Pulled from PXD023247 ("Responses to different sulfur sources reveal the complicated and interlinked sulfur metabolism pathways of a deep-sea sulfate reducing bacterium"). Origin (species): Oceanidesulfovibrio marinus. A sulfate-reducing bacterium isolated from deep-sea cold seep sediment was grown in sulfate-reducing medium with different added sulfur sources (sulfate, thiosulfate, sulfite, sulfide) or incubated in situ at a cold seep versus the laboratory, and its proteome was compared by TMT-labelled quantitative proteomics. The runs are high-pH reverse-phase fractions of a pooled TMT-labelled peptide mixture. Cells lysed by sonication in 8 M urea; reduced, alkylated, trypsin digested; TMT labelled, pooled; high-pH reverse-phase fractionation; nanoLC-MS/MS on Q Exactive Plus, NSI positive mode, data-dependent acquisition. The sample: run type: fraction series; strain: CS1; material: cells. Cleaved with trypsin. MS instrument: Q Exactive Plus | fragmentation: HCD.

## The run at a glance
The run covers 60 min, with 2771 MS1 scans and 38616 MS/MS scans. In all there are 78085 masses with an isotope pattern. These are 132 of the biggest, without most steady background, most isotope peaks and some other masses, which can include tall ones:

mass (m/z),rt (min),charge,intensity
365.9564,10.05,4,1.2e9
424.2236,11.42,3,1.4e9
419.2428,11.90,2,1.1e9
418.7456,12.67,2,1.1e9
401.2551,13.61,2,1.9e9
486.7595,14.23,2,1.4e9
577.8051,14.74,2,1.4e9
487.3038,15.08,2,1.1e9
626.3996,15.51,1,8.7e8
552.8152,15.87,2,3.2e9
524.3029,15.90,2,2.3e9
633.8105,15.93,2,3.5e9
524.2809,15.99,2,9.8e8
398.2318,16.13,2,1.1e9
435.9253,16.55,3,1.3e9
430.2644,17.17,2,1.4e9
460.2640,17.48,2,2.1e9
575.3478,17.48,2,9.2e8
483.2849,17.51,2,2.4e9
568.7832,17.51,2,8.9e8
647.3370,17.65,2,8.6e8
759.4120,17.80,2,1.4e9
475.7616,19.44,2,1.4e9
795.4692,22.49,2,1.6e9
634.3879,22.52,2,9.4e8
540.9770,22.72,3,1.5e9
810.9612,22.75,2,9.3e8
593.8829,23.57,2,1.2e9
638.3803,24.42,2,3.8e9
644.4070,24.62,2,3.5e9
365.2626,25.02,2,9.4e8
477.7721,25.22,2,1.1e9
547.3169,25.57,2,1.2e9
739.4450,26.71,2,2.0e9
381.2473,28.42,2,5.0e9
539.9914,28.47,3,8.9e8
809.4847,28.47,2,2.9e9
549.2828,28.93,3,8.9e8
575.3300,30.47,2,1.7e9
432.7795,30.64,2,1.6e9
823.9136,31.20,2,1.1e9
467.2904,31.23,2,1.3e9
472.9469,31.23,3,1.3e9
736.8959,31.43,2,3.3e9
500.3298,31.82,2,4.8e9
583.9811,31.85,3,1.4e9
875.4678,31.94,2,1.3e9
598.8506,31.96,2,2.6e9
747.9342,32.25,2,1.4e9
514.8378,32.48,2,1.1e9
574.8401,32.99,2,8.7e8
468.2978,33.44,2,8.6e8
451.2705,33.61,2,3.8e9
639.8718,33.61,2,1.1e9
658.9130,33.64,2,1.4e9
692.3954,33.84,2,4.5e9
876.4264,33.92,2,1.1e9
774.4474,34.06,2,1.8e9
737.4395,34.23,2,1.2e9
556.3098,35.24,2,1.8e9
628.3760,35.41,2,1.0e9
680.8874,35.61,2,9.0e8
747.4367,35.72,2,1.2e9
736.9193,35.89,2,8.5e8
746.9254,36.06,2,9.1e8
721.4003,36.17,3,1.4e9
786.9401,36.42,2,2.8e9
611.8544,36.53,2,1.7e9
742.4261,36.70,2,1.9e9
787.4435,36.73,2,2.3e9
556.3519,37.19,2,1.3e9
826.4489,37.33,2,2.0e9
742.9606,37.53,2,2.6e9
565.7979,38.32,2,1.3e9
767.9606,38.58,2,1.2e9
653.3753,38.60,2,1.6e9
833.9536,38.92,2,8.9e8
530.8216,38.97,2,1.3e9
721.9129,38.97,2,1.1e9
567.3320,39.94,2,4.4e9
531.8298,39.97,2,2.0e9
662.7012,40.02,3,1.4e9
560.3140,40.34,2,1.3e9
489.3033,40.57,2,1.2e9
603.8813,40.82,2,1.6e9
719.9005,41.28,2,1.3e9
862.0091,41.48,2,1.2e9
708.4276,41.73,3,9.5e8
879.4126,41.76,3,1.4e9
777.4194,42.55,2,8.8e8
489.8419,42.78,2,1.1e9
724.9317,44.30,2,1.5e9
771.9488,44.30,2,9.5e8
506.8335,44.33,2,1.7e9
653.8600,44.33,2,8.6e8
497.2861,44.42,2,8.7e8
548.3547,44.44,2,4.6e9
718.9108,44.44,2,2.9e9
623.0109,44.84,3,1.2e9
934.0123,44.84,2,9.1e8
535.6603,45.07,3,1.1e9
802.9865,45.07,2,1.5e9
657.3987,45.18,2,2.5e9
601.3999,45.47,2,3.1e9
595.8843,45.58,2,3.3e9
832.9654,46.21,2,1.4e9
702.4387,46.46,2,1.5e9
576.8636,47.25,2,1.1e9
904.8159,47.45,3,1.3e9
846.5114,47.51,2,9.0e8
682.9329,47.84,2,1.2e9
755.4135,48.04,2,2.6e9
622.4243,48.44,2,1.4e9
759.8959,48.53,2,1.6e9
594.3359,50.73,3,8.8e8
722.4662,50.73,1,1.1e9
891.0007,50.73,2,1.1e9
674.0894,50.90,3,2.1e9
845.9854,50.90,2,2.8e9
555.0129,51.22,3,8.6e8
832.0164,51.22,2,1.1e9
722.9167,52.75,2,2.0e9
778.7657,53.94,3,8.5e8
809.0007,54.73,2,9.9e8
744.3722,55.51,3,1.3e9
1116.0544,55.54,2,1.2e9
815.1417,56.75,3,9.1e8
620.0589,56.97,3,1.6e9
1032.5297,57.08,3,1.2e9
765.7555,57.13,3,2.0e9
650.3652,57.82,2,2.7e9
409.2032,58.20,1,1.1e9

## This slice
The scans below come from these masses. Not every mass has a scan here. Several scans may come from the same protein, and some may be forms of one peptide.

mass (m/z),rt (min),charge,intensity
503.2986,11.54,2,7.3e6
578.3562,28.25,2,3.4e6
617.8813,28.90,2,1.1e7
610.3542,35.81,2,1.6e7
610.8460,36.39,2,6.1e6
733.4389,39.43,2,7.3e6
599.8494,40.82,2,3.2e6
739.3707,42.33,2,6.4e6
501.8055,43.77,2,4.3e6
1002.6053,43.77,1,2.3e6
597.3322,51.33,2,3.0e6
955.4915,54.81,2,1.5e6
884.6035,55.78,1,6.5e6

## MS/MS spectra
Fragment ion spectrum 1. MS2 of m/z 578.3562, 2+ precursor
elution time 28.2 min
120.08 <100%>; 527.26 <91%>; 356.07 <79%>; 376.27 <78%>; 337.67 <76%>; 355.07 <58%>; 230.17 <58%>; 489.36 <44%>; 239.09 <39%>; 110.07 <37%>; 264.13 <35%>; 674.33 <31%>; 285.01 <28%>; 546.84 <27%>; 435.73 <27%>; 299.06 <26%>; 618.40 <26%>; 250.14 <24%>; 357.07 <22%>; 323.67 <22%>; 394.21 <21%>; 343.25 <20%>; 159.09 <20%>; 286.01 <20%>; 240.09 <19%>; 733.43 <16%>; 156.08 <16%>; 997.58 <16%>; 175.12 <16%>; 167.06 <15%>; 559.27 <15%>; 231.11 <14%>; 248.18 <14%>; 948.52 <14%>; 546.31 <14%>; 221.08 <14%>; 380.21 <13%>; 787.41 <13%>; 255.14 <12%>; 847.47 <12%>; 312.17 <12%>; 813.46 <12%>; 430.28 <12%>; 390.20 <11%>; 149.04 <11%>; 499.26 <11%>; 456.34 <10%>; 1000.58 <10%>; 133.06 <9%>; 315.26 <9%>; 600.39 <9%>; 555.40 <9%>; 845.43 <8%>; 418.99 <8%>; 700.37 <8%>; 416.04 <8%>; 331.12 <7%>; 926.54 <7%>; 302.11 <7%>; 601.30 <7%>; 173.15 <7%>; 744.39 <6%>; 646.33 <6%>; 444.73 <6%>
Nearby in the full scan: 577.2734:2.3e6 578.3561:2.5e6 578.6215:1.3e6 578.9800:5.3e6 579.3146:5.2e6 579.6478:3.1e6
Call: [TMT6plex]-LLVGSQGPR [0.99]
From: AraC family transcriptional regulator (DQK91_02675, A0A6P1ZQU1)
Peak labels:
120.08 <100%> = unassigned; 527.26 <91%> = y5-NH3; 356.07 <79%> = unassigned; 376.27 <78%> = unassigned; 337.67 <76%> = unassigned; 355.07 <58%> = unassigned; 230.17 <58%> = whole tag; 489.36 <44%> = unassigned; 239.09 <39%> = unassigned; 110.07 <37%> = unassigned; 264.13 <35%> = y5-NH3++; 674.33 <31%> = unassigned; 285.01 <28%> = unassigned; 546.84 <27%> = unassigned; 435.73 <27%> = unassigned; 299.06 <26%> = unassigned; 618.40 <26%> = unassigned; 250.14 <24%> = unassigned; 357.07 <22%> = unassigned; 323.67 <22%> = unassigned; 394.21 <21%> = unassigned; 343.25 <20%> = b1; 159.09 <20%> = unassigned; 286.01 <20%> = unassigned; 240.09 <19%> = unassigned; 733.43 <16%> = unassigned; 156.08 <16%> = unassigned; 997.58 <16%> = unassigned; 175.12 <16%> = y1; 167.06 <15%> = unassigned; 559.27 <15%> = unassigned; 231.11 <14%> = unassigned; 248.18 <14%> = unassigned; 948.52 <14%> = unassigned; 546.31 <14%> = unassigned; 221.08 <14%> = unassigned; 380.21 <13%> = unassigned; 787.41 <13%> = unassigned; 255.14 <12%> = y2-NH3; 847.47 <12%> = unassigned; 312.17 <12%> = y3-NH3; 813.46 <12%> = y8; 430.28 <12%> = unassigned; 390.20 <11%> = unassigned; 149.04 <11%> = unassigned; 499.26 <11%> = unassigned; 456.34 <10%> = b2; 1000.58 <10%> = unassigned; 133.06 <9%> = unassigned; 315.26 <9%> = a1; 600.39 <9%> = unassigned; 555.40 <9%> = b3; 845.43 <8%> = unassigned; 418.99 <8%> = unassigned; 700.37 <8%> = y7; 416.04 <8%> = unassigned; 331.12 <7%> = unassigned; 926.54 <7%> = unassigned; 302.11 <7%> = unassigned; 601.30 <7%> = y6; 173.15 <7%> = unassigned; 744.39 <6%> = unassigned; 646.33 <6%> = unassigned; 444.73 <6%> = unassigned

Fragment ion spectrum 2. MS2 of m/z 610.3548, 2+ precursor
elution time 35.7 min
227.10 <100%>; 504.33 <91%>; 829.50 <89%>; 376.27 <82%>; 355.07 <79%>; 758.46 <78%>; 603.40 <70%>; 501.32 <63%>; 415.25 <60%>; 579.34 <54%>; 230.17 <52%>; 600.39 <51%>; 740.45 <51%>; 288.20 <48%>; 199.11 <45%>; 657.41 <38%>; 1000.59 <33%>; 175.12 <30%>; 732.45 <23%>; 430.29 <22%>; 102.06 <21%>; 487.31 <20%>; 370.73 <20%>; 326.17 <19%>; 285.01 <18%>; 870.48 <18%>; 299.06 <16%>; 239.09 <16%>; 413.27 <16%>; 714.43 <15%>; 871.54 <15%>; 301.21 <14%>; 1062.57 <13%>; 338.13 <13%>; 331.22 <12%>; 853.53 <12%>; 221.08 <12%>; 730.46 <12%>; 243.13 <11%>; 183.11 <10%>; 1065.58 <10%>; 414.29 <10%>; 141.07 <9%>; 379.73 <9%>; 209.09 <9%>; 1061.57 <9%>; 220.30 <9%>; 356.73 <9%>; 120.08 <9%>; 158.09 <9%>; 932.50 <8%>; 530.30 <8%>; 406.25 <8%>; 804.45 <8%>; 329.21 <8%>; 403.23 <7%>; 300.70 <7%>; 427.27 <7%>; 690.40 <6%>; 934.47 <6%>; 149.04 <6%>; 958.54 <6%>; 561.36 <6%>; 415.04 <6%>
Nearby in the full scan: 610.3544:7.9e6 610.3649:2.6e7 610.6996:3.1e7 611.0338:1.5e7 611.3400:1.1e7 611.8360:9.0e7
Call: [TMT6plex]-ALFENAGLR [0.90]
From: D-alanine--D-alanine ligase (ddl, A0A6P1ZBZ4)
Peak labels:
227.10 <100%> = unassigned; 504.33 <91%> = unassigned; 829.50 <89%> = unassigned; 376.27 <82%> = unassigned; 355.07 <79%> = unassigned; 758.46 <78%> = unassigned; 603.40 <70%> = unassigned; 501.32 <63%> = unassigned; 415.25 <60%> = unassigned; 579.34 <54%> = unassigned; 230.17 <52%> = whole tag; 600.39 <51%> = unassigned; 740.45 <51%> = unassigned; 288.20 <48%> = y2; 199.11 <45%> = unassigned; 657.41 <38%> = unassigned; 1000.59 <33%> = unassigned; 175.12 <30%> = y1; 732.45 <23%> = unassigned; 430.29 <22%> = unassigned; 102.06 <21%> = imm(E); 487.31 <20%> = unassigned; 370.73 <20%> = unassigned; 326.17 <19%> = unassigned; 285.01 <18%> = unassigned; 870.48 <18%> = unassigned; 299.06 <16%> = unassigned; 239.09 <16%> = unassigned; 413.27 <16%> = unassigned; 714.43 <15%> = unassigned; 871.54 <15%> = unassigned; 301.21 <14%> = b1; 1062.57 <13%> = unassigned; 338.13 <13%> = unassigned; 331.22 <12%> = unassigned; 853.53 <12%> = unassigned; 221.08 <12%> = unassigned; 730.46 <12%> = unassigned; 243.13 <11%> = unassigned; 183.11 <10%> = unassigned; 1065.58 <10%> = unassigned; 414.29 <10%> = b2; 141.07 <9%> = unassigned; 379.73 <9%> = unassigned; 209.09 <9%> = unassigned; 1061.57 <9%> = unassigned; 220.30 <9%> = unassigned; 356.73 <9%> = unassigned; 120.08 <9%> = imm(F); 158.09 <9%> = y1-NH3; 932.50 <8%> = b7; 530.30 <8%> = y5; 406.25 <8%> = unassigned; 804.45 <8%> = b5; 329.21 <8%> = unassigned; 403.23 <7%> = unassigned; 300.70 <7%> = unassigned; 427.27 <7%> = unassigned; 690.40 <6%> = b4; 934.47 <6%> = unassigned; 149.04 <6%> = unassigned; 958.54 <6%> = unassigned; 561.36 <6%> = b3; 415.04 <6%> = unassigned
Further peaks fit a co-eluting peptide: [TMT6plex]-TVAVGTIEPEVQK[TMT6plex]/3 at m/z 610.37, with 376.27 [y1]; 430.29 [b2]; 501.32 [b3]; 504.33 [y2]; 600.39 [b4]; 603.40 [y3]; 657.41 [b5]; 732.45 [y4]; 758.46 [b6]; 829.50 [y5]; 871.54 [b7]; 958.54 [y6]; 1000.59 [b8]

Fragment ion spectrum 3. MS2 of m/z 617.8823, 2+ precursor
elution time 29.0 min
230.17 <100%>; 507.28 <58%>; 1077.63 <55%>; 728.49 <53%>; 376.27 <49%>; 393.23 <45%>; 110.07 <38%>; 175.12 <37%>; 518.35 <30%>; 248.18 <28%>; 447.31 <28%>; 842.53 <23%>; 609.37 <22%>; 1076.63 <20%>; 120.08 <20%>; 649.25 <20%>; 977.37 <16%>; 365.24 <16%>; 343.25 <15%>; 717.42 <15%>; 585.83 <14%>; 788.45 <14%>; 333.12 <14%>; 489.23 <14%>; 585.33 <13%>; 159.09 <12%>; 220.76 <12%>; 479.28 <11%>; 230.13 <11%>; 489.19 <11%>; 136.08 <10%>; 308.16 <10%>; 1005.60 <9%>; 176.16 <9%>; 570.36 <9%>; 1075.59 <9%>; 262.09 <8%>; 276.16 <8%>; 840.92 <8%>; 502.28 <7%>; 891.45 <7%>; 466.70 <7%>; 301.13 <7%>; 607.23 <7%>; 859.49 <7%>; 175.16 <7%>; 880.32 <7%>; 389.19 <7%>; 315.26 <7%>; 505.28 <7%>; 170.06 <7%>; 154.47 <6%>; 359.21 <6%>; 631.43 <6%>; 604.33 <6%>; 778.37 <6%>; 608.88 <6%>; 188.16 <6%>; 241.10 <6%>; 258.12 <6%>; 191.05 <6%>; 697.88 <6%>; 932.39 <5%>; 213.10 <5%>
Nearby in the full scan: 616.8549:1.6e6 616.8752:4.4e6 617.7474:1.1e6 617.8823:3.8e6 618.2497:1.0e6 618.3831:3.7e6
Call: [TMT6plex]-YNPIAAK[TMT6plex] [0.99]
From: Dienelactone hydrolase family protein (E8L03_00485, A0ABX6NKI5)
Peak labels:
230.17 <100%> = whole tag; 507.28 <58%> = b2; 1077.63 <55%> = unassigned; 728.49 <53%> = y5; 376.27 <49%> = y1; 393.23 <45%> = b1; 110.07 <38%> = unassigned; 175.12 <37%> = unassigned; 518.35 <30%> = y3; 248.18 <28%> = unassigned; 447.31 <28%> = y2; 842.53 <23%> = y6; 609.37 <22%> = p-NH3++; 1076.63 <20%> = unassigned; 120.08 <20%> = unassigned; 649.25 <20%> = unassigned; 977.37 <16%> = unassigned; 365.24 <16%> = a1; 343.25 <15%> = unassigned; 717.42 <15%> = b4; 585.83 <14%> = unassigned; 788.45 <14%> = b5; 333.12 <14%> = unassigned; 489.23 <14%> = unassigned; 585.33 <13%> = unassigned; 159.09 <12%> = unassigned; 220.76 <12%> = unassigned; 479.28 <11%> = a2; 230.13 <11%> = unassigned; 489.19 <11%> = unassigned; 136.08 <10%> = imm(Y); 308.16 <10%> = unassigned; 1005.60 <9%> = unassigned; 176.16 <9%> = unassigned; 570.36 <9%> = unassigned; 1075.59 <9%> = unassigned; 262.09 <8%> = unassigned; 276.16 <8%> = unassigned; 840.92 <8%> = unassigned; 502.28 <7%> = unassigned; 891.45 <7%> = unassigned; 466.70 <7%> = unassigned; 301.13 <7%> = unassigned; 607.23 <7%> = unassigned; 859.49 <7%> = b6; 175.16 <7%> = unassigned; 880.32 <7%> = unassigned; 389.19 <7%> = unassigned; 315.26 <7%> = unassigned; 505.28 <7%> = unassigned; 170.06 <7%> = unassigned; 154.47 <6%> = unassigned; 359.21 <6%> = unassigned; 631.43 <6%> = y4; 604.33 <6%> = b3; 778.37 <6%> = unassigned; 608.88 <6%> = p-H2O++; 188.16 <6%> = unassigned; 241.10 <6%> = unassigned; 258.12 <6%> = unassigned; 191.05 <6%> = unassigned; 697.88 <6%> = unassigned; 932.39 <5%> = unassigned; 213.10 <5%> = unassigned

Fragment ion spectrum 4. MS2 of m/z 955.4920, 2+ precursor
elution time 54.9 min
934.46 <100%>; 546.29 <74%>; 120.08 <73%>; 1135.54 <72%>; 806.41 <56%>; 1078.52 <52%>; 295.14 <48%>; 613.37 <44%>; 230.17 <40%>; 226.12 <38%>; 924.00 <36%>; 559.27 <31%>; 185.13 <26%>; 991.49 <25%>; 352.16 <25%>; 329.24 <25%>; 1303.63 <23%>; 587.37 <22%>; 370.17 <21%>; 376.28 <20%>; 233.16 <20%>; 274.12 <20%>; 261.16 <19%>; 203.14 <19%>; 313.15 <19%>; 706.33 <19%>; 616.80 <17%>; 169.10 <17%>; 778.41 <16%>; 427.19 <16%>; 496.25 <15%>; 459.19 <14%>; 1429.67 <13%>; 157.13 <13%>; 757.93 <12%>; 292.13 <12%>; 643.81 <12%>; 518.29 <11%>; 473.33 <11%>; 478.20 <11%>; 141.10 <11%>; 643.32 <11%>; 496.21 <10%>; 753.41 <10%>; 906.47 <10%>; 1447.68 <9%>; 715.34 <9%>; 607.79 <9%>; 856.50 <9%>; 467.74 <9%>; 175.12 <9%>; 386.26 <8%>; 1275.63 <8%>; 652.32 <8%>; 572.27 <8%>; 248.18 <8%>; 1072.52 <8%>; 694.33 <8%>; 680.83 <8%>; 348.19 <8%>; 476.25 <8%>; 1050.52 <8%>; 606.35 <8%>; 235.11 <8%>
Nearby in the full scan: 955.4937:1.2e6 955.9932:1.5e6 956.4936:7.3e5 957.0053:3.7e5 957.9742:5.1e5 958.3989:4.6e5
Call: [TMT6plex]-VGC[Carbamidomethyl]PYQGSGPAGSFLAL [0.99]
From: D-alanine--D-alanine ligase (ddl, A0A6P1ZBZ4)
Peak labels:
934.46 <100%> = b6; 546.29 <74%> = b3; 120.08 <73%> = imm(F); 1135.54 <72%> = b9; 806.41 <56%> = b5; 1078.52 <52%> = b8; 295.14 <48%> = unassigned; 613.37 <44%> = unassigned; 230.17 <40%> = whole tag; 226.12 <38%> = GPA internal; 924.00 <36%> = unassigned; 559.27 <31%> = unassigned; 185.13 <26%> = y2-H2O; 991.49 <25%> = b7; 352.16 <25%> = unassigned; 329.24 <25%> = b1; 1303.63 <23%> = b11; 587.37 <22%> = unassigned; 370.17 <21%> = unassigned; 376.28 <20%> = unassigned; 233.16 <20%> = FL-CO internal; 274.12 <20%> = unassigned; 261.16 <19%> = FL internal; 203.14 <19%> = y2; 313.15 <19%> = SGPA internal; 706.33 <19%> = unassigned; 616.80 <17%> = unassigned; 169.10 <17%> = PA internal; 778.41 <16%> = a5; 427.19 <16%> = unassigned; 496.25 <15%> = unassigned; 459.19 <14%> = unassigned; 1429.67 <13%> = b13-H2O; 157.13 <13%> = unassigned; 757.93 <12%> = unassigned; 292.13 <12%> = YQ internal; 643.81 <12%> = unassigned; 518.29 <11%> = a3; 473.33 <11%> = unassigned; 478.20 <11%> = unassigned; 141.10 <11%> = PA-CO internal; 643.32 <11%> = unassigned; 496.21 <10%> = unassigned; 753.41 <10%> = unassigned; 906.47 <10%> = a6; 1447.68 <9%> = b13; 715.34 <9%> = unassigned; 607.79 <9%> = unassigned; 856.50 <9%> = unassigned; 467.74 <9%> = unassigned; 175.12 <9%> = unassigned; 386.26 <8%> = b2; 1275.63 <8%> = a11; 652.32 <8%> = unassigned; 572.27 <8%> = unassigned; 248.18 <8%> = unassigned; 1072.52 <8%> = unassigned; 694.33 <8%> = unassigned; 680.83 <8%> = unassigned; 348.19 <8%> = SFL internal; 476.25 <8%> = unassigned; 1050.52 <8%> = a8; 606.35 <8%> = unassigned; 235.11 <8%> = SF internal

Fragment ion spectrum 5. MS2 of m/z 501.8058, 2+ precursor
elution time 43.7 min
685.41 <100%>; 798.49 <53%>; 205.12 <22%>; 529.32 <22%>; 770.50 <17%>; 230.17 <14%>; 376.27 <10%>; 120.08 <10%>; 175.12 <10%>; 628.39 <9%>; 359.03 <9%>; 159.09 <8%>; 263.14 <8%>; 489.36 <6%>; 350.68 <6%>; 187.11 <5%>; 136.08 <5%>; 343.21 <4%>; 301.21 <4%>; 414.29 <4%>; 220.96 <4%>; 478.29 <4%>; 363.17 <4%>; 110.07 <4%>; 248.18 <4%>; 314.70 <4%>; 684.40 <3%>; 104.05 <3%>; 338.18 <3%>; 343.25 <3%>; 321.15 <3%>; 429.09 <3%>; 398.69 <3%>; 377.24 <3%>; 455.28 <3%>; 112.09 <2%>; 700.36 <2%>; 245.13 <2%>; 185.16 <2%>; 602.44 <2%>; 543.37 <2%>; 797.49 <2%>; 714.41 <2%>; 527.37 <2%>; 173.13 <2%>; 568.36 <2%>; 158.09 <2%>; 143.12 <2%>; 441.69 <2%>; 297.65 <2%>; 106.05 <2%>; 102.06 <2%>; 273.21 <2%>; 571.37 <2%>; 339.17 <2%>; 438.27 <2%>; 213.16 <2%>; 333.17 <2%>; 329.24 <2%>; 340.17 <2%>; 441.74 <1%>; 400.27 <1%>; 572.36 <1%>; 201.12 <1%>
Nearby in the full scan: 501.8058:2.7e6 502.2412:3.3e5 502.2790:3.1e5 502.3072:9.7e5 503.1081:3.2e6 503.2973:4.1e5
Call: [TMT6plex]-ALDVGLVS [0.95]
From: Metallophosphoesterase (DQK91_14555, A0A6P1ZDG5)
Peak labels:
685.41 <100%> = b5; 798.49 <53%> = b6; 205.12 <22%> = y2; 529.32 <22%> = b3; 770.50 <17%> = a6; 230.17 <14%> = whole tag; 376.27 <10%> = unassigned; 120.08 <10%> = unassigned; 175.12 <10%> = unassigned; 628.39 <9%> = b4; 359.03 <9%> = unassigned; 159.09 <8%> = unassigned; 263.14 <8%> = unassigned; 489.36 <6%> = unassigned; 350.68 <6%> = unassigned; 187.11 <5%> = y2-H2O; 136.08 <5%> = unassigned; 343.21 <4%> = unassigned; 301.21 <4%> = b1; 414.29 <4%> = b2; 220.96 <4%> = unassigned; 478.29 <4%> = unassigned; 363.17 <4%> = unassigned; 110.07 <4%> = unassigned; 248.18 <4%> = unassigned; 314.70 <4%> = unassigned; 684.40 <3%> = unassigned; 104.05 <3%> = unassigned; 338.18 <3%> = unassigned; 343.25 <3%> = unassigned; 321.15 <3%> = unassigned; 429.09 <3%> = unassigned; 398.69 <3%> = unassigned; 377.24 <3%> = unassigned; 455.28 <3%> = unassigned; 112.09 <2%> = unassigned; 700.36 <2%> = unassigned; 245.13 <2%> = unassigned; 185.16 <2%> = LV-CO internal; 602.44 <2%> = unassigned; 543.37 <2%> = unassigned; 797.49 <2%> = unassigned; 714.41 <2%> = unassigned; 527.37 <2%> = unassigned; 173.13 <2%> = unassigned; 568.36 <2%> = unassigned; 158.09 <2%> = unassigned; 143.12 <2%> = unassigned; 441.69 <2%> = unassigned; 297.65 <2%> = unassigned; 106.05 <2%> = y1; 102.06 <2%> = unassigned; 273.21 <2%> = a1; 571.37 <2%> = unassigned; 339.17 <2%> = unassigned; 438.27 <2%> = unassigned; 213.16 <2%> = LV internal; 333.17 <2%> = unassigned; 329.24 <2%> = unassigned; 340.17 <2%> = unassigned; 441.74 <1%> = unassigned; 400.27 <1%> = unassigned; 572.36 <1%> = unassigned; 201.12 <1%> = unassigned

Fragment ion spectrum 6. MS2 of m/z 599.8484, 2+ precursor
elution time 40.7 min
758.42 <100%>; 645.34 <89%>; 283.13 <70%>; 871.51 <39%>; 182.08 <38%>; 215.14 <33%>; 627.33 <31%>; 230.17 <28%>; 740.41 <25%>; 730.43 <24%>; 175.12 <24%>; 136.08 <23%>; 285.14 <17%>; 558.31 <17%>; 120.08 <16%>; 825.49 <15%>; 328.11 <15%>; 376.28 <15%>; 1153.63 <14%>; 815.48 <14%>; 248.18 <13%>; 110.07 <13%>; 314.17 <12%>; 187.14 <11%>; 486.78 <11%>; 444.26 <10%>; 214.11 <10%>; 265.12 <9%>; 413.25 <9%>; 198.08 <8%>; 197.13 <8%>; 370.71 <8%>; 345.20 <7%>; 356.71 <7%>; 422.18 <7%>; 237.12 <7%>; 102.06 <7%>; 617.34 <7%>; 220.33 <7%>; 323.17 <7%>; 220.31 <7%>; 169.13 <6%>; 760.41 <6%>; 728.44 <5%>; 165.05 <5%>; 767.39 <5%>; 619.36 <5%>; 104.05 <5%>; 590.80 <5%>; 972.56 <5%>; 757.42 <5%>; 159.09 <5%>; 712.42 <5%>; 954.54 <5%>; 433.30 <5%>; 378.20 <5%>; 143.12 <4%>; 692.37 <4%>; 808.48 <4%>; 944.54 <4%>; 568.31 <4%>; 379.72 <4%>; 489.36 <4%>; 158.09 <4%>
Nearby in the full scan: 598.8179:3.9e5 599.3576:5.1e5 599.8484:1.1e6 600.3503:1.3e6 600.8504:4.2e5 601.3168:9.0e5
Call: no reliable match

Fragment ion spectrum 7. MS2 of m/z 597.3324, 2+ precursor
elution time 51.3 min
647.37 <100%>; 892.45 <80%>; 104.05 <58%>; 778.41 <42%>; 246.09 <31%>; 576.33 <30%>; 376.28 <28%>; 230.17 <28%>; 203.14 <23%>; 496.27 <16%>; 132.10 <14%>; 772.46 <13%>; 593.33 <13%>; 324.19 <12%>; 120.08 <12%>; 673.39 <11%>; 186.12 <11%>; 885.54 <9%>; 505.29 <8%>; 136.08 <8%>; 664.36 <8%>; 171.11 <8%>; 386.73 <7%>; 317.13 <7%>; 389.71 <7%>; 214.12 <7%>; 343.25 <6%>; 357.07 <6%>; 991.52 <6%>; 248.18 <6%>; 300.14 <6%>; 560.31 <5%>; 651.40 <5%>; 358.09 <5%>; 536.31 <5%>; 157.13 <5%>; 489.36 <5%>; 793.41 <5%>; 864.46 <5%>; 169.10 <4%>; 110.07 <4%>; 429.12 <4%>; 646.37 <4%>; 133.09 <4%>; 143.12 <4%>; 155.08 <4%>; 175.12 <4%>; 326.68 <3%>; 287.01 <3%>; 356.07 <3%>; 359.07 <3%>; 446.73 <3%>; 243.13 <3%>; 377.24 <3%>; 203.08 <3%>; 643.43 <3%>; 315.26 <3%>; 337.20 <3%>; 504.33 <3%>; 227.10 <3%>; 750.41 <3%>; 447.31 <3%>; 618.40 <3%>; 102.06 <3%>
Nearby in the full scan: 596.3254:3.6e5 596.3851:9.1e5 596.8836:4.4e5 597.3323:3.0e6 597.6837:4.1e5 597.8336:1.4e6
Call: [TMT6plex]-FGAAAMNVAL [0.99]
From: Nitroreductase domain-containing protein (DQK91_16410, A0A6P1ZDI9)
Peak labels:
647.37 <100%> = b5; 892.45 <80%> = b7; 104.05 <58%> = imm(M); 778.41 <42%> = b6; 246.09 <31%> = MN internal; 576.33 <30%> = b4; 376.28 <28%> = unassigned; 230.17 <28%> = whole tag; 203.14 <23%> = y2; 496.27 <16%> = unassigned; 132.10 <14%> = y1; 772.46 <13%> = unassigned; 593.33 <13%> = unassigned; 324.19 <12%> = unassigned; 120.08 <12%> = imm(F); 673.39 <11%> = unassigned; 186.12 <11%> = NV-CO internal; 885.54 <9%> = unassigned; 505.29 <8%> = b3; 136.08 <8%> = unassigned; 664.36 <8%> = unassigned; 171.11 <8%> = VA internal; 386.73 <7%> = unassigned; 317.13 <7%> = AMN internal; 389.71 <7%> = unassigned; 214.12 <7%> = NV internal; 343.25 <6%> = unassigned; 357.07 <6%> = unassigned; 991.52 <6%> = b8; 248.18 <6%> = unassigned; 300.14 <6%> = unassigned; 560.31 <5%> = unassigned; 651.40 <5%> = unassigned; 358.09 <5%> = unassigned; 536.31 <5%> = unassigned; 157.13 <5%> = unassigned; 489.36 <5%> = unassigned; 793.41 <5%> = unassigned; 864.46 <5%> = a7; 169.10 <4%> = unassigned; 110.07 <4%> = unassigned; 429.12 <4%> = unassigned; 646.37 <4%> = unassigned; 133.09 <4%> = unassigned; 143.12 <4%> = VA-CO internal; 155.08 <4%> = unassigned; 175.12 <4%> = unassigned; 326.68 <3%> = unassigned; 287.01 <3%> = unassigned; 356.07 <3%> = unassigned; 359.07 <3%> = unassigned; 446.73 <3%> = unassigned; 243.13 <3%> = unassigned; 377.24 <3%> = b1; 203.08 <3%> = AM internal; 643.43 <3%> = unassigned; 315.26 <3%> = unassigned; 337.20 <3%> = unassigned; 504.33 <3%> = unassigned; 227.10 <3%> = unassigned; 750.41 <3%> = a6; 447.31 <3%> = unassigned; 618.40 <3%> = unassigned; 102.06 <3%> = unassigned

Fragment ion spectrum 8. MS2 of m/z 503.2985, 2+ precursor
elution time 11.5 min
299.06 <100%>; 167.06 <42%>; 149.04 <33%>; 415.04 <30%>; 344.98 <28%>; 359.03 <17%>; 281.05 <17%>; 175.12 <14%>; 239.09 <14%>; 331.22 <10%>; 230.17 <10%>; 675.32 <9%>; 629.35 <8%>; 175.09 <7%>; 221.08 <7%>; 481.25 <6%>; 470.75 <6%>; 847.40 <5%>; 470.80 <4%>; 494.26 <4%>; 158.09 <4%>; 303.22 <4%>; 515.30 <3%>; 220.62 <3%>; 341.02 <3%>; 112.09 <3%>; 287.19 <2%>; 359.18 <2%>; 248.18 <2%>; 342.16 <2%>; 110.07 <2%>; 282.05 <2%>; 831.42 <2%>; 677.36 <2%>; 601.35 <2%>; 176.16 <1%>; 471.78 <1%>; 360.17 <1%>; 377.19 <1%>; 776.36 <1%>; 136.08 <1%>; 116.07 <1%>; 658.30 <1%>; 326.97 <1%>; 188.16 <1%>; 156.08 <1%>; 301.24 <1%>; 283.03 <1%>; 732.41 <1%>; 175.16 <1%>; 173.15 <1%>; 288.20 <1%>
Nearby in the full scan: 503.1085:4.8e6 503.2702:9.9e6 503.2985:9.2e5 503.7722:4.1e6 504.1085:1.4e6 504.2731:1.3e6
Call: [TMT6plex]-VGTGTSVR [0.70]; alternatively something else [0.30]
From: Tetratricopeptide repeat protein (DQK91_20635, A0A6P1ZCB6), if the peptide is right
Peak labels:
299.06 <100%> = unassigned; 167.06 <42%> = unassigned; 149.04 <33%> = unassigned; 415.04 <30%> = unassigned; 344.98 <28%> = unassigned; 359.03 <17%> = unassigned; 281.05 <17%> = unassigned; 175.12 <14%> = y1; 239.09 <14%> = unassigned; 331.22 <10%> = unassigned; 230.17 <10%> = whole tag; 675.32 <9%> = unassigned; 629.35 <8%> = unassigned; 175.09 <7%> = unassigned; 221.08 <7%> = unassigned; 481.25 <6%> = unassigned; 470.75 <6%> = unassigned; 847.40 <5%> = unassigned; 470.80 <4%> = unassigned; 494.26 <4%> = unassigned; 158.09 <4%> = y1-NH3; 303.22 <4%> = unassigned; 515.30 <3%> = unassigned; 220.62 <3%> = unassigned; 341.02 <3%> = unassigned; 112.09 <3%> = imm(R-NH3); 287.19 <2%> = unassigned; 359.18 <2%> = unassigned; 248.18 <2%> = unassigned; 342.16 <2%> = unassigned; 110.07 <2%> = unassigned; 282.05 <2%> = unassigned; 831.42 <2%> = unassigned; 677.36 <2%> = y7; 601.35 <2%> = unassigned; 176.16 <1%> = unassigned; 471.78 <1%> = unassigned; 360.17 <1%> = unassigned; 377.19 <1%> = unassigned; 776.36 <1%> = unassigned; 136.08 <1%> = unassigned; 116.07 <1%> = unassigned; 658.30 <1%> = unassigned; 326.97 <1%> = unassigned; 188.16 <1%> = unassigned; 156.08 <1%> = unassigned; 301.24 <1%> = a1; 283.03 <1%> = unassigned; 732.41 <1%> = b6; 175.16 <1%> = unassigned; 173.15 <1%> = unassigned; 288.20 <1%> = unassigned

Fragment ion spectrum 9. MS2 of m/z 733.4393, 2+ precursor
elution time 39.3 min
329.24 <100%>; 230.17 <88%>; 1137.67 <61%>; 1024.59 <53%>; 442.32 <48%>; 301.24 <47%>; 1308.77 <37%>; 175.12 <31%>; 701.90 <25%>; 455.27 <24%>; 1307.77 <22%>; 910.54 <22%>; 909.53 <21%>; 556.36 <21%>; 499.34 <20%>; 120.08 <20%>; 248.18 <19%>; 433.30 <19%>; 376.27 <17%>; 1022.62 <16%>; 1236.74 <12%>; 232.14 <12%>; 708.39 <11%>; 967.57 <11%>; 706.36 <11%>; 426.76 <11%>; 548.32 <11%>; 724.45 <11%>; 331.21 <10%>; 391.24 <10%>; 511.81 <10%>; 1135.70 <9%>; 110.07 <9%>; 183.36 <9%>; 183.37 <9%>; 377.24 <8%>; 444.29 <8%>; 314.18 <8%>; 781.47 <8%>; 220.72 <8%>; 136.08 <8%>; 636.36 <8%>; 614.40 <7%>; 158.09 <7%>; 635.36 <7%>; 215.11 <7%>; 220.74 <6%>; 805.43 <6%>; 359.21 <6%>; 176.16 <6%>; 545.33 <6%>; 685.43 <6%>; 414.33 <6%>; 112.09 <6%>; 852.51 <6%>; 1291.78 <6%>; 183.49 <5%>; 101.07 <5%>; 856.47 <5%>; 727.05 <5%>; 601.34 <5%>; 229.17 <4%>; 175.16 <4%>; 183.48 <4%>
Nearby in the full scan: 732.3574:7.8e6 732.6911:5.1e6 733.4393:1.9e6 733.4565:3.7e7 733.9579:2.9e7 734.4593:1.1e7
Call: [TMT6plex]-ELEAGTFIK[TMT6plex] [0.90]
From: Pirin family protein (E8L03_03570, A0ABX6NBT6)
Peak labels:
329.24 <100%> = unassigned; 230.17 <88%> = whole tag; 1137.67 <61%> = unassigned; 1024.59 <53%> = unassigned; 442.32 <48%> = unassigned; 301.24 <47%> = unassigned; 1308.77 <37%> = unassigned; 175.12 <31%> = unassigned; 701.90 <25%> = unassigned; 455.27 <24%> = unassigned; 1307.77 <22%> = unassigned; 910.54 <22%> = unassigned; 909.53 <21%> = unassigned; 556.36 <21%> = unassigned; 499.34 <20%> = unassigned; 120.08 <20%> = imm(F); 248.18 <19%> = unassigned; 433.30 <19%> = unassigned; 376.27 <17%> = y1; 1022.62 <16%> = unassigned; 1236.74 <12%> = unassigned; 232.14 <12%> = unassigned; 708.39 <11%> = unassigned; 967.57 <11%> = unassigned; 706.36 <11%> = unassigned; 426.76 <11%> = unassigned; 548.32 <11%> = unassigned; 724.45 <11%> = unassigned; 331.21 <10%> = unassigned; 391.24 <10%> = unassigned; 511.81 <10%> = unassigned; 1135.70 <9%> = unassigned; 110.07 <9%> = unassigned; 183.36 <9%> = unassigned; 183.37 <9%> = unassigned; 377.24 <8%> = unassigned; 444.29 <8%> = unassigned; 314.18 <8%> = unassigned; 781.47 <8%> = unassigned; 220.72 <8%> = unassigned; 136.08 <8%> = unassigned; 636.36 <8%> = unassigned; 614.40 <7%> = unassigned; 158.09 <7%> = unassigned; 635.36 <7%> = unassigned; 215.11 <7%> = unassigned; 220.74 <6%> = unassigned; 805.43 <6%> = unassigned; 359.21 <6%> = b1; 176.16 <6%> = unassigned; 545.33 <6%> = y8-H2O++; 685.43 <6%> = unassigned; 414.33 <6%> = unassigned; 112.09 <6%> = unassigned; 852.51 <6%> = unassigned; 1291.78 <6%> = unassigned; 183.49 <5%> = unassigned; 101.07 <5%> = unassigned; 856.47 <5%> = unassigned; 727.05 <5%> = unassigned; 601.34 <5%> = b3; 229.17 <4%> = unassigned; 175.16 <4%> = unassigned; 183.48 <4%> = unassigned
Further peaks fit a co-eluting peptide: [TMT6plex]-VLGGPQAGIIVGR/2 at m/z 733.46, with 175.12 [y1]; 232.14 [y2]; 331.21 [y3]; 442.32 [b2]; 444.29 [y4]; 499.34 [b3]; 556.36 [b4]; 614.40 [y6]; 685.43 [y7]; 781.47 [b6]; 852.51 [b7]; 909.53 [b8]; 910.54 [y9]; 967.57 [y10]; 1022.62 [b9]; 1024.59 [y11]; 1135.70 [b10]; 1137.67 [y12]

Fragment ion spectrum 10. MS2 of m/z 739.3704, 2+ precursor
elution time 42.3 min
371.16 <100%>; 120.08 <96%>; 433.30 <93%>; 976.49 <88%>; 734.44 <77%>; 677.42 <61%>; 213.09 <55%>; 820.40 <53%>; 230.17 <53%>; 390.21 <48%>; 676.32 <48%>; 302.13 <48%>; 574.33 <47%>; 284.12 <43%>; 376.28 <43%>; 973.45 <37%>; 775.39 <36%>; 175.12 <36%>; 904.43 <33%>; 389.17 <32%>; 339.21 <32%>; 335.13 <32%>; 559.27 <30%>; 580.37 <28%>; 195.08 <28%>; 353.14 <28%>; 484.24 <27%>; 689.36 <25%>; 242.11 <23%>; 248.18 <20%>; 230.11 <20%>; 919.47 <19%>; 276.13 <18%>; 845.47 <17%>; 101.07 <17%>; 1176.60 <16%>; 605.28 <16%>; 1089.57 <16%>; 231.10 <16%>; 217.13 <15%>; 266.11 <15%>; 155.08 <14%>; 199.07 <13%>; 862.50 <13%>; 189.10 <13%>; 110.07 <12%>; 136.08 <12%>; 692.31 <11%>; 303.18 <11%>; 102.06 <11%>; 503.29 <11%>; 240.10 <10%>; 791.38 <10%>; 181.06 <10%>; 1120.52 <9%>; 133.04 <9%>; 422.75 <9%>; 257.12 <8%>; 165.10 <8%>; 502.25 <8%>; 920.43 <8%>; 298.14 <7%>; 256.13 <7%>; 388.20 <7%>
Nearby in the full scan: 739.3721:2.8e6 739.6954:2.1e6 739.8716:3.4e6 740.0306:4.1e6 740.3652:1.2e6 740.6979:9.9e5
Call: [Acetyl]-STASLGVMDAISQR [0.99]
From: Nitroreductase domain-containing protein (DQK91_16410, A0A6P1ZDI9)
Peak labels:
371.16 <100%> = b4-H2O; 120.08 <96%> = unassigned; 433.30 <93%> = unassigned; 976.49 <88%> = y9; 734.44 <77%> = unassigned; 677.42 <61%> = unassigned; 213.09 <55%> = b2-H2O; 820.40 <53%> = y7; 230.17 <53%> = unassigned; 390.21 <48%> = y3; 676.32 <48%> = unassigned; 302.13 <48%> = b3; 574.33 <47%> = y5; 284.12 <43%> = b3-H2O; 376.28 <43%> = unassigned; 973.45 <37%> = unassigned; 775.39 <36%> = unassigned; 175.12 <36%> = y1; 904.43 <33%> = unassigned; 389.17 <32%> = b4; 339.21 <32%> = unassigned; 335.13 <32%> = unassigned; 559.27 <30%> = b6; 580.37 <28%> = unassigned; 195.08 <28%> = unassigned; 353.14 <28%> = unassigned; 484.24 <27%> = b5-H2O; 689.36 <25%> = y6; 242.11 <23%> = unassigned; 248.18 <20%> = unassigned; 230.11 <20%> = unassigned; 919.47 <19%> = y8; 276.13 <18%> = unassigned; 845.47 <17%> = unassigned; 101.07 <17%> = imm(Q); 1176.60 <16%> = y11; 605.28 <16%> = unassigned; 1089.57 <16%> = y10; 231.10 <16%> = b2; 217.13 <15%> = unassigned; 266.11 <15%> = unassigned; 155.08 <14%> = unassigned; 199.07 <13%> = unassigned; 862.50 <13%> = unassigned; 189.10 <13%> = unassigned; 110.07 <12%> = unassigned; 136.08 <12%> = unassigned; 692.31 <11%> = unassigned; 303.18 <11%> = y2; 102.06 <11%> = a1; 503.29 <11%> = y4; 240.10 <10%> = unassigned; 791.38 <10%> = unassigned; 181.06 <10%> = unassigned; 1120.52 <9%> = unassigned; 133.04 <9%> = unassigned; 422.75 <9%> = unassigned; 257.12 <8%> = unassigned; 165.10 <8%> = unassigned; 502.25 <8%> = b5; 920.43 <8%> = unassigned; 298.14 <7%> = unassigned; 256.13 <7%> = unassigned; 388.20 <7%> = unassigned
Further peaks fit a co-eluting peptide: [TMT6plex]-DM[Oxidation]EAVEC[Carbamidomethyl]FQQGPFGK[TMT6plex]/3 at m/z 739.70, with 376.28 [y1]; 433.30 [y2]; 580.37 [y3]; 677.42 [y4]; 692.31 [b4]; 734.44 [y5]; 791.38 [b5]; 862.50 [y6]; 920.43 [b6]

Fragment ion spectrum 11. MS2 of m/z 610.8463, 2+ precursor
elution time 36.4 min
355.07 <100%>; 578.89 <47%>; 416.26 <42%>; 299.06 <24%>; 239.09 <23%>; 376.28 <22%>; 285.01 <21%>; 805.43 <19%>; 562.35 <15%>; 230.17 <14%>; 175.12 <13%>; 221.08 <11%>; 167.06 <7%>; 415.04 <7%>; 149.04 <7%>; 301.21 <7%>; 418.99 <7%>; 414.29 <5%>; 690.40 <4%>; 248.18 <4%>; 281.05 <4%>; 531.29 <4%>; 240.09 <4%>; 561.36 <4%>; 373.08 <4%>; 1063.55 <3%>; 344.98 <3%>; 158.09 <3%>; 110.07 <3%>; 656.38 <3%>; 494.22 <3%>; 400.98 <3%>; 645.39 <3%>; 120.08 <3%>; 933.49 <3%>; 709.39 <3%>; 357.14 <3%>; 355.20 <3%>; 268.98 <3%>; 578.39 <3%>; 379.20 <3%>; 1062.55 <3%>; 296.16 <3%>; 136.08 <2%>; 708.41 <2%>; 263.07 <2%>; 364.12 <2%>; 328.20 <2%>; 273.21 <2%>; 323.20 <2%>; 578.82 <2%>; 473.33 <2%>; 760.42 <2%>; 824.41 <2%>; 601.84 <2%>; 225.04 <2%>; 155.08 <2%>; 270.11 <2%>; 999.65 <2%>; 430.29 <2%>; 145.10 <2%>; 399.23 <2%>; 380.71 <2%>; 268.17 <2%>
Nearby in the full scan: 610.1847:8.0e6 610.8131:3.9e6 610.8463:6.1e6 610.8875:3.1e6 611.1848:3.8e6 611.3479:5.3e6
Against scan 2, this peptide measures about 0.98 Da heavier. Shared peaks include that scan's b1, b2, b3, b4 and y1. Shifted by that mass: that scan's b5 to 805.43, b7 to 933.49, y5 to 531.29.
Call: [TMT6plex]-ALFEN[Deamidated]AGLR [0.99]
From: D-alanine--D-alanine ligase (ddl, A0A6P1ZBZ4)
Peak labels:
355.07 <100%> = unassigned; 578.89 <47%> = unassigned; 416.26 <42%> = y4; 299.06 <24%> = unassigned; 239.09 <23%> = unassigned; 376.28 <22%> = unassigned; 285.01 <21%> = unassigned; 805.43 <19%> = b5; 562.35 <15%> = unassigned; 230.17 <14%> = whole tag; 175.12 <13%> = y1; 221.08 <11%> = unassigned; 167.06 <7%> = unassigned; 415.04 <7%> = unassigned; 149.04 <7%> = unassigned; 301.21 <7%> = b1; 418.99 <7%> = unassigned; 414.29 <5%> = b2; 690.40 <4%> = b4; 248.18 <4%> = unassigned; 281.05 <4%> = unassigned; 531.29 <4%> = y5; 240.09 <4%> = unassigned; 561.36 <4%> = b3; 373.08 <4%> = unassigned; 1063.55 <3%> = unassigned; 344.98 <3%> = unassigned; 158.09 <3%> = y1-NH3; 110.07 <3%> = unassigned; 656.38 <3%> = unassigned; 494.22 <3%> = unassigned; 400.98 <3%> = unassigned; 645.39 <3%> = unassigned; 120.08 <3%> = imm(F); 933.49 <3%> = b7; 709.39 <3%> = unassigned; 357.14 <3%> = unassigned; 355.20 <3%> = unassigned; 268.98 <3%> = unassigned; 578.39 <3%> = unassigned; 379.20 <3%> = unassigned; 1062.55 <3%> = unassigned; 296.16 <3%> = unassigned; 136.08 <2%> = unassigned; 708.41 <2%> = unassigned; 263.07 <2%> = unassigned; 364.12 <2%> = unassigned; 328.20 <2%> = y3-NH3; 273.21 <2%> = a1; 323.20 <2%> = unassigned; 578.82 <2%> = unassigned; 473.33 <2%> = unassigned; 760.42 <2%> = unassigned; 824.41 <2%> = unassigned; 601.84 <2%> = p-H2O++; 225.04 <2%> = unassigned; 155.08 <2%> = unassigned; 270.11 <2%> = unassigned; 999.65 <2%> = unassigned; 430.29 <2%> = unassigned; 145.10 <2%> = unassigned; 399.23 <2%> = y4-NH3; 380.71 <2%> = unassigned; 268.17 <2%> = unassigned

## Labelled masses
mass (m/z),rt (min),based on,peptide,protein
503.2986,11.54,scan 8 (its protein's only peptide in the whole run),[TMT6plex]-VGTGTSVR (uncertain),"Tetratricopeptide repeat protein (A0A6P1ZCB6), if the peptide is right (rests on one peptide)"
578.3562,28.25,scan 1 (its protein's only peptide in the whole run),[TMT6plex]-LLVGSQGPR,AraC family transcriptional regulator (A0A6P1ZQU1) (rests on one peptide)
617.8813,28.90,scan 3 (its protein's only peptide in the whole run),[TMT6plex]-YNPIAAK[TMT6plex],Dienelactone hydrolase family protein (A0ABX6NKI5) (rests on one peptide)
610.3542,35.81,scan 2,[TMT6plex]-ALFENAGLR,ddl
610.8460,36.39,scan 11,[TMT6plex]-ALFEN[Deamidated]AGLR,ddl
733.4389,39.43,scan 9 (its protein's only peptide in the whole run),[TMT6plex]-ELEAGTFIK[TMT6plex],Pirin family protein (A0ABX6NBT6) (rests on one peptide)
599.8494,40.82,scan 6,no label,-
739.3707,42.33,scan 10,[Acetyl]-STASLGVMDAISQR,Nitroreductase domain-containing protein (A0A6P1ZDI9)
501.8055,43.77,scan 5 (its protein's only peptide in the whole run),[TMT6plex]-ALDVGLVS,Metallophosphoesterase (A0A6P1ZDG5) (rests on one peptide)
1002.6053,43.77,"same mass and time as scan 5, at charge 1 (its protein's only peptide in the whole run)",[TMT6plex]-ALDVGLVS,Metallophosphoesterase (A0A6P1ZDG5) (rests on one peptide)
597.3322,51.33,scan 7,[TMT6plex]-FGAAAMNVAL,Nitroreductase domain-containing protein (A0A6P1ZDI9)
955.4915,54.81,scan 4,[TMT6plex]-VGC[Carbamidomethyl]PYQGSGPAGSFLAL,ddl
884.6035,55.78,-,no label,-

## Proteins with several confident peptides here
- Scans 2, 4 and 11: 2 peptides of D-alanine--D-alanine ligase (ddl, A0A6P1ZBZ4). These scans cover residues 78-94 and 101-109 of its 301 residues.
- Scans 7 and 10: 2 peptides of Nitroreductase domain-containing protein (DQK91_16410, A0A6P1ZDI9). These scans cover residues 2-15 and 133-142 of its 209 residues.